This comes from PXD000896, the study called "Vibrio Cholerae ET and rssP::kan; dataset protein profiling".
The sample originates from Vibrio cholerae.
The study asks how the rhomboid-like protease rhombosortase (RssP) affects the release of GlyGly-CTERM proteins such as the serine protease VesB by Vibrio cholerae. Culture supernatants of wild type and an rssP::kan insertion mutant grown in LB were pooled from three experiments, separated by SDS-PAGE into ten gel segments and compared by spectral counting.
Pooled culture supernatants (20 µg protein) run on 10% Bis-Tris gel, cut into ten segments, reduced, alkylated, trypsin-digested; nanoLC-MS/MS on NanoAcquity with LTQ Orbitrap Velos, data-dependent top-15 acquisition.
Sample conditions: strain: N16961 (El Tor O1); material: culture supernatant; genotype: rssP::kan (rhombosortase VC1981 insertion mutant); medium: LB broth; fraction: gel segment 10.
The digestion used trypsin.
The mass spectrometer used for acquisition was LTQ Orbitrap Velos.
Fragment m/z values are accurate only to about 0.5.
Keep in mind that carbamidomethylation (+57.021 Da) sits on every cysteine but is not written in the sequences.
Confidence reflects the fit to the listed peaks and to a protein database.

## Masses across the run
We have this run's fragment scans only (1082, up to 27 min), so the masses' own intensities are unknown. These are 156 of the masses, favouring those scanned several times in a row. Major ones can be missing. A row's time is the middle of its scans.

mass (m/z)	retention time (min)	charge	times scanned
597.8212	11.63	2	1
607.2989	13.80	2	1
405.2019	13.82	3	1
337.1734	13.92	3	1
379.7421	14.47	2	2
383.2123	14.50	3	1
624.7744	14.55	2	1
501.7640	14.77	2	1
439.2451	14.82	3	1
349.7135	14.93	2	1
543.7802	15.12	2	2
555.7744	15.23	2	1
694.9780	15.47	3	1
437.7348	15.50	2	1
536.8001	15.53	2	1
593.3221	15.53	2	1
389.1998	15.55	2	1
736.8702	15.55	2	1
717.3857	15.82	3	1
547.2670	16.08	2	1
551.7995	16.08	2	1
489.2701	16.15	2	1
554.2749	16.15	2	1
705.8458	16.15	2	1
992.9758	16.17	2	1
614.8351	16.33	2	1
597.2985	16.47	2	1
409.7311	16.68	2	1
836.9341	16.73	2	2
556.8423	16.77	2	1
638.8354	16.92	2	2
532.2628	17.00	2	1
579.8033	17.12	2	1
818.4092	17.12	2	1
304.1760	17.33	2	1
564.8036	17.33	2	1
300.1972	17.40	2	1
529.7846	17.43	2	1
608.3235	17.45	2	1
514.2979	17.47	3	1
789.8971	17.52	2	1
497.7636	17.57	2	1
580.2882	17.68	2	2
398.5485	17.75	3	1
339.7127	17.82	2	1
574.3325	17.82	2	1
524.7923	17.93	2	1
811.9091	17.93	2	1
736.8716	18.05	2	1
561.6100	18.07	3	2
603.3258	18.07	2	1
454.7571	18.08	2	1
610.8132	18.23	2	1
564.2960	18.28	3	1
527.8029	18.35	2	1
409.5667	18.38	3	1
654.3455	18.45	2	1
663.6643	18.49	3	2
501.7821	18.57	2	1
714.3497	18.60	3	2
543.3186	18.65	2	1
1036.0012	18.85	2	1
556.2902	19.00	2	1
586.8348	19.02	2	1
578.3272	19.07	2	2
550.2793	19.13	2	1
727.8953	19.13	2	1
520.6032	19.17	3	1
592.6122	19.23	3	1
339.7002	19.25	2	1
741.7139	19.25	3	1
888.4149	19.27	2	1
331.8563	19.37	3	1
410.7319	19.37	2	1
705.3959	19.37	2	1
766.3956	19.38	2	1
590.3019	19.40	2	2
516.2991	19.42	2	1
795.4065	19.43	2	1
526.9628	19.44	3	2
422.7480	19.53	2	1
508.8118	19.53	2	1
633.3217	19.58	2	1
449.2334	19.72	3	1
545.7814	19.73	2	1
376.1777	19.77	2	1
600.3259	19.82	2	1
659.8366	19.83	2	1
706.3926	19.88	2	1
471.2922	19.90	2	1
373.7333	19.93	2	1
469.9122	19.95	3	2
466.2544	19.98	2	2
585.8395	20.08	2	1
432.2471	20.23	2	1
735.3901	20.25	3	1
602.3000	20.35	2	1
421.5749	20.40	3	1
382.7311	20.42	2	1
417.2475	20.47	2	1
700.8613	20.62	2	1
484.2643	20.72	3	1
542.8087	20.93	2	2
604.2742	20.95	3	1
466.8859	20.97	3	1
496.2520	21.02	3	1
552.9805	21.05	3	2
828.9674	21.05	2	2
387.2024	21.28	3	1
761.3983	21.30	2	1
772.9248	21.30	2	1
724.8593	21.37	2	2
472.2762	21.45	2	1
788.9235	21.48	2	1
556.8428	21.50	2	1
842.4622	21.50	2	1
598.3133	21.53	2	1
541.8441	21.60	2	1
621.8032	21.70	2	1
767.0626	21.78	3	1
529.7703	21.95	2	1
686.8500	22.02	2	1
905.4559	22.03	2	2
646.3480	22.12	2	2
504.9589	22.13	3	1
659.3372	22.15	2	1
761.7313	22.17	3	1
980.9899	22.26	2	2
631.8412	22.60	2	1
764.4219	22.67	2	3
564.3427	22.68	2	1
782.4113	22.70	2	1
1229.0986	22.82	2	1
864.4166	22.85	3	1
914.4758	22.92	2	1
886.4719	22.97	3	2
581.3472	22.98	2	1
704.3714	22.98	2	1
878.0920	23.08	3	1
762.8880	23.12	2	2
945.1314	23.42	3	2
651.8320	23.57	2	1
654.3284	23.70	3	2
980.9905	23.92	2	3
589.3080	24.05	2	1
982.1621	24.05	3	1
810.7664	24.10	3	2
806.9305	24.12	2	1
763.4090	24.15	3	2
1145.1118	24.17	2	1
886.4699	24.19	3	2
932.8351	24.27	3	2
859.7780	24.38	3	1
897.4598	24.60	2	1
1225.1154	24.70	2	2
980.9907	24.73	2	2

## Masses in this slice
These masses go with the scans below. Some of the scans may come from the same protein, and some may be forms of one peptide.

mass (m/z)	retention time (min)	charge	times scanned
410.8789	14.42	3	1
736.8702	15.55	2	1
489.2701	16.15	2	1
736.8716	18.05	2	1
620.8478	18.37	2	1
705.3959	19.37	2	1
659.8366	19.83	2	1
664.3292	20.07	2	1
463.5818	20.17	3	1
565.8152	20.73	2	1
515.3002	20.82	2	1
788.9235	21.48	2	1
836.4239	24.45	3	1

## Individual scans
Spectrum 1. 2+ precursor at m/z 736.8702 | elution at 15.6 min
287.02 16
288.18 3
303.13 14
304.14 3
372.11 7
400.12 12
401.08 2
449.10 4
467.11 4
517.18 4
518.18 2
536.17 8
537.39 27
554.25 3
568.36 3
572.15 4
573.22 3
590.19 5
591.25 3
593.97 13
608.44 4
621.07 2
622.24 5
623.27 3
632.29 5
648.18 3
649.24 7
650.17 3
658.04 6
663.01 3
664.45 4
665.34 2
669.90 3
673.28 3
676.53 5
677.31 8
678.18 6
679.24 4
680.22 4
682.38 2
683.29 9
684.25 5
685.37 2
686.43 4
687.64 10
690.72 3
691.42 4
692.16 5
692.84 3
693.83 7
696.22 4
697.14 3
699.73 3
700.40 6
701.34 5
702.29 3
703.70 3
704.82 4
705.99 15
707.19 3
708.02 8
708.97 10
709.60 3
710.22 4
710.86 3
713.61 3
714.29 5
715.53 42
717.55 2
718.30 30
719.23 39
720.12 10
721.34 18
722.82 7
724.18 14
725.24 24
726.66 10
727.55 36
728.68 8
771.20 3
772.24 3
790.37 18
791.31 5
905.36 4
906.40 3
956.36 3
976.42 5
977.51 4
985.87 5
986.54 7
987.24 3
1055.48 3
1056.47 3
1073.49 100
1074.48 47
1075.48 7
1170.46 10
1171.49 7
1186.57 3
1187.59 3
Best hit: TGQIPADASDVDKR (high)
Source protein: Pre-pro-metalloprotease PrtV (prtV, Q9KMU6)
Peak labels: 1073.49 y10, 1074.48 y10+i, 719.23 y6, 727.55 prec-H2O²⁺, 537.39 y10²⁺, 790.37 y7, 287.02 b3, 303.13 y2, 593.97 y11²⁺, 400.12 b4, 720.12 y6+i, 1170.46 b12, 683.29 b7, 677.31 y13-H2O²⁺, 1171.49 b12+i, 372.11 a4, 791.31 y7+i, 976.42 y9, 632.29 y5, 905.36 y8, 517.18 y4, 977.51 y9+i, 1186.57 y11, 956.36 b10, 906.40 y8+i, 1187.59 y11+i

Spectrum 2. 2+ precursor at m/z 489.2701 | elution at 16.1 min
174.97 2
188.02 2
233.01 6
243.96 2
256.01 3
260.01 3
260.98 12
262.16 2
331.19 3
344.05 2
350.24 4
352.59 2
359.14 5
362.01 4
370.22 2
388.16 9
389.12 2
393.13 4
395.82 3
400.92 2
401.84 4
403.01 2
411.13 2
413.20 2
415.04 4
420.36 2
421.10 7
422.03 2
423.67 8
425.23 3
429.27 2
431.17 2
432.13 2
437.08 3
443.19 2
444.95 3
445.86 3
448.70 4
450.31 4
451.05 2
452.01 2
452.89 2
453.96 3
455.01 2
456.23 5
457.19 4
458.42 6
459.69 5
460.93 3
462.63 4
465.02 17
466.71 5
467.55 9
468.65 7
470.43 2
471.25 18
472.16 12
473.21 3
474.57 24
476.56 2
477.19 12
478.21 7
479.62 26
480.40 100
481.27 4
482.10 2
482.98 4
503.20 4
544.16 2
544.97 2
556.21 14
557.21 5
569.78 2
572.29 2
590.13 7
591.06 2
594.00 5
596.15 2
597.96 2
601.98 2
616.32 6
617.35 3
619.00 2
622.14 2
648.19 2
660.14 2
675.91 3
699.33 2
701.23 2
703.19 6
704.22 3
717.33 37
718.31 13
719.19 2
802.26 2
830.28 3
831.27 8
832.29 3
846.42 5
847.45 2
Best hit: METIDKIK (high)
Source protein: Glutaredoxin (FXF03_12455, A0ABD7SKE5)
Peak labels: 480.40 prec-H2O²⁺, 717.33 y6, 260.98 b2, 388.16 y3, 423.67 y7²⁺, 831.27 b7, 590.13 b5, 233.01 a2, 616.32 y5, 846.42 y7, 503.20 y4, 362.01 b3, 832.29 b7+i, 617.35 y5+i, 260.01 y2, 699.33 y6-H2O, 847.45 y7+i, 389.12 y3+i, 591.06 b5+i

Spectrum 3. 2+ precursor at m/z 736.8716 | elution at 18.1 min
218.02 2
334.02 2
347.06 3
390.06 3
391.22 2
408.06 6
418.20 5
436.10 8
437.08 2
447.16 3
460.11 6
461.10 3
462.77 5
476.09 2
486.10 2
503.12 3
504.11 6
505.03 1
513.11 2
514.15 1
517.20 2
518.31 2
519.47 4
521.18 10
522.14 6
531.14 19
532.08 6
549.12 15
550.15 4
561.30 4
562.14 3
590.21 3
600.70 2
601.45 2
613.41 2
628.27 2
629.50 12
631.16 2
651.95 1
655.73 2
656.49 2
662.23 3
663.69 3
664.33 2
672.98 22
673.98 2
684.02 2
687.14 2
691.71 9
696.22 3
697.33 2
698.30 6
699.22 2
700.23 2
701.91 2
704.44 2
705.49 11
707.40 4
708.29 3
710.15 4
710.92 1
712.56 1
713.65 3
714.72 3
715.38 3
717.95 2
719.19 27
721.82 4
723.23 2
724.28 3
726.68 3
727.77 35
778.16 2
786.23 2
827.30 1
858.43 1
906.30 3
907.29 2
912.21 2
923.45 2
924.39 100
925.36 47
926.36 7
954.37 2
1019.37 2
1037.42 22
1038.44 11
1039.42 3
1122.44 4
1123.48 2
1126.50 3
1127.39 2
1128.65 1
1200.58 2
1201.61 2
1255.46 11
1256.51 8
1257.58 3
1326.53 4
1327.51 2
Best hit: GASGYLPEHTLEAK (high)
Source protein: glycerophosphodiester phosphodiesterase (glpQ, A0A655PRG4)
Peak labels: 924.39 y8, 925.36 y8+i, 727.77 prec-H2O²⁺, 672.98 y12²⁺, 1037.42 y9, 531.14 b6-H2O, 549.12 b6, 629.50 y11²⁺, 1255.46 b12, 1038.44 y9+i, 521.18 a6, 1256.51 b12+i, 436.10 b5, 698.30 y6, 408.06 a5, 460.11 y4, 418.20 b5-H2O, 462.77 y8²⁺, 550.15 b6+i, 561.30 y5, 906.30 y8-H2O, 1126.50 b11, 347.06 y3, 912.21 b9, 1200.58 y10, 1127.39 b11+i, 1201.61 y10+i, 437.08 b5+i, 699.22 y6+i

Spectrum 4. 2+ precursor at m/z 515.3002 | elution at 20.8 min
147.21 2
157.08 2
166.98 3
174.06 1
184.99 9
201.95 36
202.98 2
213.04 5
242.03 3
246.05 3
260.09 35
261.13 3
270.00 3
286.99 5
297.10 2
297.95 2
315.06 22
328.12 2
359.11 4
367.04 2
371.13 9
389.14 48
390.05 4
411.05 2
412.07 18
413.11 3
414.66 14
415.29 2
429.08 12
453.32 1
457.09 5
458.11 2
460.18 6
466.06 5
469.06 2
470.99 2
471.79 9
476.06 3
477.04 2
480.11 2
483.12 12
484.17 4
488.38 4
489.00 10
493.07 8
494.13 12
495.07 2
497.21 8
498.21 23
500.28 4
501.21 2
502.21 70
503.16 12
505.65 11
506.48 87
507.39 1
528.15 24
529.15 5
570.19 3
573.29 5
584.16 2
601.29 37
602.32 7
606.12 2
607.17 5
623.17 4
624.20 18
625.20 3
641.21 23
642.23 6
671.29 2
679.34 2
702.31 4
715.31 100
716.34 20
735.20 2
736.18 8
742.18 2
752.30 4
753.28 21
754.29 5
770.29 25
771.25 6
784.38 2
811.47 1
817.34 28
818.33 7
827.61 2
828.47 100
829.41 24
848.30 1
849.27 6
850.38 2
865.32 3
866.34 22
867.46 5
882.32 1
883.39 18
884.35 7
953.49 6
Best hit: SNLNVLEIK (high)
Source protein: Glyoxalase (FXF03_09370, A0ABD7SMD4)
Peak labels: 828.47 y7, 715.31 y6, 506.48 prec-H2O²⁺, 502.21 y4, 389.14 y3, 601.29 y5, 201.95 b2, 260.09 y2, 770.29 b7, 528.15 b5, 829.41 y7+i, 641.21 b6, 866.34 b8-NH3, 315.06 b3, 753.28 b7-NH3, 716.34 y6+i, 412.07 b4-NH3, 883.39 b8, 624.20 b6-NH3, 414.66 y7²⁺, 429.08 b4, 503.16 y4+i, 184.99 b2-NH3, 471.79 y8²⁺, 371.13 y3-H2O, 602.32 y5+i, 884.35 b8+i, 771.25 b7+i, 642.23 b6+i, 529.15 b5+i, 867.46 b8-NH3+i, 286.99 a3, 754.29 b7-NH3+i, 752.30 b7-H2O, 390.05 y3+i, 623.17 b6-H2O, 625.20 b6-NH3+i, 413.11 b4-NH3+i, 865.32 b8-H2O, 297.95 b3-NH3, 297.10 b3-H2O, 411.05 b4-H2O

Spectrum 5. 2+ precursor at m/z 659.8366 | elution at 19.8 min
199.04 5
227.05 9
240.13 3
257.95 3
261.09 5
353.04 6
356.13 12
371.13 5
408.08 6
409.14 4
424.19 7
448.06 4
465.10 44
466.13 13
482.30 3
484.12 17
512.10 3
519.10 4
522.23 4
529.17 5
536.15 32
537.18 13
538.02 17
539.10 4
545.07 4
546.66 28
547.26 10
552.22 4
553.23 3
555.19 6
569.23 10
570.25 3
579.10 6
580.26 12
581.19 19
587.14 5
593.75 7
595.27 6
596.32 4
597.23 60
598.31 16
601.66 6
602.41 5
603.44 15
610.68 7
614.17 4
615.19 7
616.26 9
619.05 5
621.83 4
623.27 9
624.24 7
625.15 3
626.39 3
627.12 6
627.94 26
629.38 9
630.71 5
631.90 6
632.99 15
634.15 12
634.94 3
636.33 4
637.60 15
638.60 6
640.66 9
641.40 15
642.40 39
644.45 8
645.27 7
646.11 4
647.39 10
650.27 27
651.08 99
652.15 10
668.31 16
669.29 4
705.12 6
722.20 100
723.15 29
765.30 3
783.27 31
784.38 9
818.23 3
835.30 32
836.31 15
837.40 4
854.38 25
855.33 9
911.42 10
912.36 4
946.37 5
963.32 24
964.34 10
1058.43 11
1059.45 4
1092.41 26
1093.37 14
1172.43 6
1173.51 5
Best hit: LLEQLADAGM[Oxidation]NK (high)
Source protein: Translation initiation factor IF-2 (infB, Q9KU80)
Peak labels: 722.20 y7, 597.23 b5, 465.10 y4, 835.30 y8, 536.15 y5, 783.27 b7, 723.15 y7+i, 546.66 y10²⁺, 650.27 b6-H2O, 1092.41 y10, 854.38 b8, 963.32 y9, 484.12 b4, 668.31 b6, 598.31 b5+i, 603.44 y11²⁺, 1093.37 y10+i, 537.18 y5+i, 580.26 b5-NH3, 356.13 b3, 1058.43 b10, 569.23 a5, 964.34 y9+i, 911.42 b9, 784.38 b7+i, 227.05 b2, 855.33 b8+i, 408.08 y3, 1172.43 b11, 1173.51 b11+i, 946.37 y9-NH3, 199.04 a2, 261.09 y2, 912.36 b9+i, 448.06 y4-NH3, 669.29 b6+i, 1059.45 b10+i, 519.10 y5-NH3, 818.23 y8-NH3, 765.30 b7-H2O

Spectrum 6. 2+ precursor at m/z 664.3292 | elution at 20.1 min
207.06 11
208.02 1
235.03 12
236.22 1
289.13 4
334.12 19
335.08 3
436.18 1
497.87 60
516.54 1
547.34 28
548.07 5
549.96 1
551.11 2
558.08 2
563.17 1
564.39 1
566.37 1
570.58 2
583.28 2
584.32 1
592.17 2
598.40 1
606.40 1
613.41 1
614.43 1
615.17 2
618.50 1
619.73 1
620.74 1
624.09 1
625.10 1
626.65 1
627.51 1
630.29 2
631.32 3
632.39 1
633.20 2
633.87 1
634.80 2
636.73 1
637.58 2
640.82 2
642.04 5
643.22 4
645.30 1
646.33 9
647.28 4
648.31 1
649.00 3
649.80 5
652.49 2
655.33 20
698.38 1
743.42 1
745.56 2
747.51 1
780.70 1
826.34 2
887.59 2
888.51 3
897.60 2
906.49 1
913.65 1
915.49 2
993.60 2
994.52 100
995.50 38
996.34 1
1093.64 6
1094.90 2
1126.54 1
Best hit: SFVPAQDFTTSK (high)
Source protein: Glyoxalase (FXF03_09370, A0ABD7SMD4)
Peak labels: 994.52 y9, 497.87 y9²⁺, 995.50 y9+i, 547.34 y10²⁺, 655.33 prec-H2O²⁺, 334.12 b3, 235.03 b2, 207.06 a2, 1093.64 y10, 993.60 b9, 583.28 y5, 630.29 b6

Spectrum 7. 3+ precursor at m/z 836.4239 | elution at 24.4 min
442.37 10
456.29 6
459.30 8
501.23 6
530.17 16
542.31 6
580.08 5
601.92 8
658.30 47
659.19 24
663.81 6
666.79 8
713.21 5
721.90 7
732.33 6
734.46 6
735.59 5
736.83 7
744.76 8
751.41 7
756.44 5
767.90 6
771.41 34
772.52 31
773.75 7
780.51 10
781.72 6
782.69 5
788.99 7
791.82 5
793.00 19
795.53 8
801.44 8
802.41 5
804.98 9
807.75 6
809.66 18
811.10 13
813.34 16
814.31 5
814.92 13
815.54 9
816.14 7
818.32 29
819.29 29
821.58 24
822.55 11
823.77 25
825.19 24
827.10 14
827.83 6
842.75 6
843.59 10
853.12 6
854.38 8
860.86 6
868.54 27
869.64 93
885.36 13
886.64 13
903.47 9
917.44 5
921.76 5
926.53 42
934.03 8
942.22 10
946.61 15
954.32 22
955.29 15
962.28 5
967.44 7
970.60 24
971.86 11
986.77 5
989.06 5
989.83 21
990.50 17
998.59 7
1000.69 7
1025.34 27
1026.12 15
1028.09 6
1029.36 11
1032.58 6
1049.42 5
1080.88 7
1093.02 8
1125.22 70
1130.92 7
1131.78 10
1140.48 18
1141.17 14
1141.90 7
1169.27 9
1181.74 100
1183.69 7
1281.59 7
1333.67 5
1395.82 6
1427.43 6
Best hit: NNPEIGFIYACATDVALGAAQALK (fairly high)
Source protein: Autoinducer 2-binding periplasmic protein LuxP (luxP, Q9KLK6)
Peak labels: 658.30 y7, 771.41 y8, 868.54 y17²⁺, 1025.34 b20²⁺, 659.19 y7+i, 970.60 y19²⁺, 954.32 b18²⁺, 989.83 b19²⁺, 1140.48 y22²⁺ or y12-NH3, 530.17 y5, 885.36 b8, 942.22 y18²⁺, 459.30 y4, 666.79 b12-H2O²⁺

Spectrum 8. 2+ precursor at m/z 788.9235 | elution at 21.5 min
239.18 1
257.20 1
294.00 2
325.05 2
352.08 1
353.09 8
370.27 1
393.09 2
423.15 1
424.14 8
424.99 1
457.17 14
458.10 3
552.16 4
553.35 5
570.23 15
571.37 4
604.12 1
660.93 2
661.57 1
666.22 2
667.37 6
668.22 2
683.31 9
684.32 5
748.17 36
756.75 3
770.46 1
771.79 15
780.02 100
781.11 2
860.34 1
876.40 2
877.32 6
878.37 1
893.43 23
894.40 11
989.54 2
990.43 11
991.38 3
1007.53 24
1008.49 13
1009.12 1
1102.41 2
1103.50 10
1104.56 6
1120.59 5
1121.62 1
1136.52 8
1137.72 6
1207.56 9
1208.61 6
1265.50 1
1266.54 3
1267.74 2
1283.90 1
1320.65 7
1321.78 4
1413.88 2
Best hit: QQIAENPILLYM[Oxidation]K (high)
Source protein: Glutaredoxin (FXF03_12455, A0ABD7SKE5)
Peak labels: 780.02 prec-H2O²⁺, 1007.53 y8 or b9, 893.43 y7, 570.23 b5 or y4, 457.17 y3, 990.43 b9-NH3 or y8-NH3, 1103.50 b10-NH3, 683.31 y5, 1207.56 y10, 353.09 b3-NH3, 424.14 b4-NH3, 1136.52 y9, 1320.65 y11, 877.32 b8-NH3, 1104.56 b10-NH3+i, 1208.61 y10+i, 667.37 b6-NH3, 684.32 b6, 1120.59 b10, 1321.78 y11+i, 1266.54 b11-NH3, 458.10 y3+i, 660.93 y11²⁺, 294.00 y2, 1267.74 b11-NH3+i, 668.22 b6-NH3+i, 878.37 b8-NH3+i, 1121.62 b10+i, 424.99 b4-NH3+i, 423.15 b4-H2O

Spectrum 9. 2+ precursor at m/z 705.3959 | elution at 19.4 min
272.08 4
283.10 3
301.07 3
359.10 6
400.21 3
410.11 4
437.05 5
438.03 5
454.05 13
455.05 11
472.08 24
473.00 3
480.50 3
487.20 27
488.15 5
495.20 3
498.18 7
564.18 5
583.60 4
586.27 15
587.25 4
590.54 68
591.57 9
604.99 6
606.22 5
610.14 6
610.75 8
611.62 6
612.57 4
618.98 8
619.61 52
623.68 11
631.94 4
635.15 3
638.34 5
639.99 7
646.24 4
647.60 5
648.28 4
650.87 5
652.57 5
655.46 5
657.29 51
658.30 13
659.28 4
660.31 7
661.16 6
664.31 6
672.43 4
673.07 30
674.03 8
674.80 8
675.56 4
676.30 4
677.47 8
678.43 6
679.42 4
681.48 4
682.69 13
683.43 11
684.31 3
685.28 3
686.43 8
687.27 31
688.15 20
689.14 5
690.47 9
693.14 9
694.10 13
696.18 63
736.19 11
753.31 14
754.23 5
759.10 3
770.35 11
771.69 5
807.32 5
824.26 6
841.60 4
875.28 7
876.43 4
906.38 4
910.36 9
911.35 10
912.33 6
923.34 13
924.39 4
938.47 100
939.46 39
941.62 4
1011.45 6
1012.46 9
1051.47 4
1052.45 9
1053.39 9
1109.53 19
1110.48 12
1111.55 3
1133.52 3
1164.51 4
Best hit: TAQGNPAIAVQIAR (high)
Source protein: ABC transporter substrate-binding protein (EYB64_00610, A0A7Z7YH33)
Peak labels: 938.47 y9, 696.18 prec-H2O²⁺, 619.61 y12²⁺, 657.29 y6, 939.46 y9+i, 487.20 y4, 472.08 b5, 1109.53 y11, 586.27 y5, 753.31 b8, 454.05 b5-H2O, 658.30 y6+i, 923.34 b10, 1110.48 y11+i, 736.19 b8-NH3, 770.35 y7, 1052.45 y10, 824.26 b9, 359.10 y3, 488.15 y4+i, 754.23 b8+i, 807.32 b9-NH3, 1164.51 b12, 587.25 y5+i, 924.39 b10+i, 906.38 b10-NH3, 1051.47 b11, 283.10 b3-H2O, 301.07 b3, 473.00 b5+i

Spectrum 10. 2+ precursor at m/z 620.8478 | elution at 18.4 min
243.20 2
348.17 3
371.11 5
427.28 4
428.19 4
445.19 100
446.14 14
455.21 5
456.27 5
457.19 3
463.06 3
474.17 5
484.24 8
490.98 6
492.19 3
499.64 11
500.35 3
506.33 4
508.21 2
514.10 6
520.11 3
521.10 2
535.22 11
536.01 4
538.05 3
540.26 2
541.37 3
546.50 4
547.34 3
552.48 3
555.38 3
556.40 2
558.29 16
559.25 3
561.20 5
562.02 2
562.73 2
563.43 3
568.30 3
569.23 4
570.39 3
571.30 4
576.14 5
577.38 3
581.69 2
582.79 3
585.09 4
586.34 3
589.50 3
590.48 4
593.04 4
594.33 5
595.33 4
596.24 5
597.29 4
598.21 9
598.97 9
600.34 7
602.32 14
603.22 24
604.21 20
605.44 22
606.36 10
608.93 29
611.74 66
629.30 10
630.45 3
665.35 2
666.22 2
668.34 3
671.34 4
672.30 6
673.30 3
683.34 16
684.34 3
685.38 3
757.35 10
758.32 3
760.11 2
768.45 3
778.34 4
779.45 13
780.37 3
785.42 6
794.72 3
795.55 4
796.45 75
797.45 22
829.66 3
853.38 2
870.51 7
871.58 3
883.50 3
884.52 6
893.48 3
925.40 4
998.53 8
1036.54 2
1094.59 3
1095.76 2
Best hit: IEQLQALPSNK (high)
Source protein: DUF3316 domain-containing protein (FXE67_07640, A0A5C9SY38)
Peak labels: 445.19 y4, 796.45 b7, 611.74 prec-H2O²⁺, 797.45 b7+i, 683.34 b6, 558.29 y5, 446.14 y4+i, 779.45 b7-NH3, 499.64 y9²⁺, 757.35 y7, 629.30 y6, 998.53 y9, 484.24 b4, 870.51 y8, 594.33 b5-H2O, 371.11 b3, 456.27 a4, 559.25 y5+i, 758.32 y7+i, 1094.59 b10, 630.45 y6+i, 348.17 y3, 871.58 y8+i, 780.37 b7-NH3+i, 684.34 b6+i, 893.48 b8, 540.26 y5-H2O, 665.35 b6-H2O, 1095.76 b10+i

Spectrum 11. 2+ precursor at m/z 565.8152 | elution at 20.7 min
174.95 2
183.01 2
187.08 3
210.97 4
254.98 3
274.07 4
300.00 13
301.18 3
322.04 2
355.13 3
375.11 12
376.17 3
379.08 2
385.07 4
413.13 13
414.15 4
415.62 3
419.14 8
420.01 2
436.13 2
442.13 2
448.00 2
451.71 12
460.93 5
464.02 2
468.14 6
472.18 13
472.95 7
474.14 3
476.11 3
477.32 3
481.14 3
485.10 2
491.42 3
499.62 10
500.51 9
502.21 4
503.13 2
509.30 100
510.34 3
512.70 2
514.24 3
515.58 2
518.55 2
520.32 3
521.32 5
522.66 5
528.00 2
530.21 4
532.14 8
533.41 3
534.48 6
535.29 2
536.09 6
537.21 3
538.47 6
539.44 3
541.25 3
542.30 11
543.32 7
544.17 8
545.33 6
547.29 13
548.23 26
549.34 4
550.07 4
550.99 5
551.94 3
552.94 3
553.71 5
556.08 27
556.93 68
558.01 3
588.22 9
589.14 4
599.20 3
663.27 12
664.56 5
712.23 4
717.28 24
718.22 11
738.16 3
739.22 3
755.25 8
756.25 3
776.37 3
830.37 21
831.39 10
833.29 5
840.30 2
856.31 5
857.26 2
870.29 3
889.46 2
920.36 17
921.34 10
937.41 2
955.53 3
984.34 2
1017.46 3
Best hit: LPSGLMLGAGSK (high)
Source protein: Flagellar basal-body rod protein FlgG (BC353_00865, A0A395U7G1)
Peak labels: 509.30 y11²⁺, 556.93 prec-H2O²⁺, 920.36 y10, 663.27 y7, 451.71 y10-H2O²⁺, 921.34 y10+i, 419.14 y5, 532.14 y6, 468.14 b5, 833.29 y9, 274.07 y3-NH3, 712.23 b7, 210.97 b2, 514.24 y6-H2O, 599.20 b6, 776.37 y8, 355.13 b4, 1017.46 y11, 840.30 b9, 420.01 y5+i, 183.01 a2, 984.34 b11

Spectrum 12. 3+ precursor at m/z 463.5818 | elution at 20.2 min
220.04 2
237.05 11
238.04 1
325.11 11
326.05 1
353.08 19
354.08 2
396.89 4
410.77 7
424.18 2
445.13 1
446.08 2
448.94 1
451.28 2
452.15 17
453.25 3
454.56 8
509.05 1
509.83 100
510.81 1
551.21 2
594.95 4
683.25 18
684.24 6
Best hit: EAGLVVHPYTFR (fairly high)
Source protein: glycerophosphodiester phosphodiesterase (glpQ, A0A655PRG4)
Peak labels: 509.83 y8²⁺, 353.08 b4-H2O, 683.25 y5, 452.15 b5-H2O or y7-NH3²⁺, 410.77 y6²⁺, 684.24 y5+i, 594.95 y10²⁺, 354.08 b4-H2O+i

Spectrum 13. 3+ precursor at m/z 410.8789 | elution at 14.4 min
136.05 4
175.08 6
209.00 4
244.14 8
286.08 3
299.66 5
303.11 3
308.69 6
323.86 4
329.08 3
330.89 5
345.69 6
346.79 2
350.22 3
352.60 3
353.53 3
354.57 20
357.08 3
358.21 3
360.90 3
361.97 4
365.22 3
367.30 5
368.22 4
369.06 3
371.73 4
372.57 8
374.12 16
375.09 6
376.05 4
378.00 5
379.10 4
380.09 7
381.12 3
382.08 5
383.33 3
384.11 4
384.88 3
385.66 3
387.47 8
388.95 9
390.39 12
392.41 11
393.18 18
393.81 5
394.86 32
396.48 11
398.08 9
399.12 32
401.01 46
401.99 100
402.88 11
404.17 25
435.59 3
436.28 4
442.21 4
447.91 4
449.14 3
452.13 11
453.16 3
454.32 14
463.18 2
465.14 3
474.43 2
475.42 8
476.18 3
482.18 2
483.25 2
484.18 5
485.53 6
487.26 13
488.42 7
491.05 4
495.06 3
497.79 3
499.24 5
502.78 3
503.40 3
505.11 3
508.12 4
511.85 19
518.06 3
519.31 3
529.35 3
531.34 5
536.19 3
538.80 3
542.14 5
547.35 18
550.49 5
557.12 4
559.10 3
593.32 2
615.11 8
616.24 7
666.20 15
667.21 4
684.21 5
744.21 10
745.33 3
Best hit: HADAGYEIAKR (high)
Source protein: Urocanate hydratase (hutU, Q9KSQ3)
Peak labels: 511.85 y9²⁺, 547.35 y10²⁺, 374.12 y3, 454.32 y8²⁺, 487.26 y4, 390.39 y6²⁺, 452.13 b5, 744.21 b7, 244.14 y4²⁺, 615.11 b6, 175.08 y1, 209.00 b2, 136.05 imm. Y, 303.11 y2, 453.16 b5+i, 745.33 b7+i

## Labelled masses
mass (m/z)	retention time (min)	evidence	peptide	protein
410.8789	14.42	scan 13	HADAGYEIAKR	hutU
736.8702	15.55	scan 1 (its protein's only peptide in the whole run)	TGQIPADASDVDKR	prtV (rests on one peptide)
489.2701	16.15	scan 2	METIDKIK	Glutaredoxin (A0ABD7SKE5)
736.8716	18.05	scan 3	GASGYLPEHTLEAK	glpQ
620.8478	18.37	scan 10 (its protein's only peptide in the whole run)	IEQLQALPSNK	DUF3316 domain-containing protein (A0A5C9SY38) (rests on one peptide)
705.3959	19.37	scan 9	TAQGNPAIAVQIAR	ABC transporter substrate-binding protein (A0A7Z7YH33)
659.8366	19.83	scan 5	LLEQLADAGM[Oxidation]NK	infB
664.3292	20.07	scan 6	SFVPAQDFTTSK	Glyoxalase (A0ABD7SMD4)
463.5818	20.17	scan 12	EAGLVVHPYTFR	glpQ
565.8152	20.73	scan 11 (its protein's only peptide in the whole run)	LPSGLMLGAGSK	Flagellar basal-body rod protein FlgG (A0A395U7G1) (rests on one peptide)
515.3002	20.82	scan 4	SNLNVLEIK	Glyoxalase (A0ABD7SMD4)
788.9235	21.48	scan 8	QQIAENPILLYM[Oxidation]K	Glutaredoxin (A0ABD7SKE5)
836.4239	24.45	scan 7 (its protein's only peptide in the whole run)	NNPEIGFIYACATDVALGAAQALK	luxP (rests on one peptide)

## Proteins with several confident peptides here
- Scans 2 and 8: 2 peptides of Glutaredoxin (FXF03_12455, A0ABD7SKE5). These scans cover residues 1-21 of its 110 residues.
- Scans 3 and 12: 2 peptides of glycerophosphodiester phosphodiesterase (glpQ, A0A655PRG4). These scans cover residues 34-47 and 303-314 of its 357 residues.
- Scans 4 and 6: 2 peptides of Glyoxalase (FXF03_09370, A0ABD7SMD4). These scans cover residues 2-22 of its 122 residues.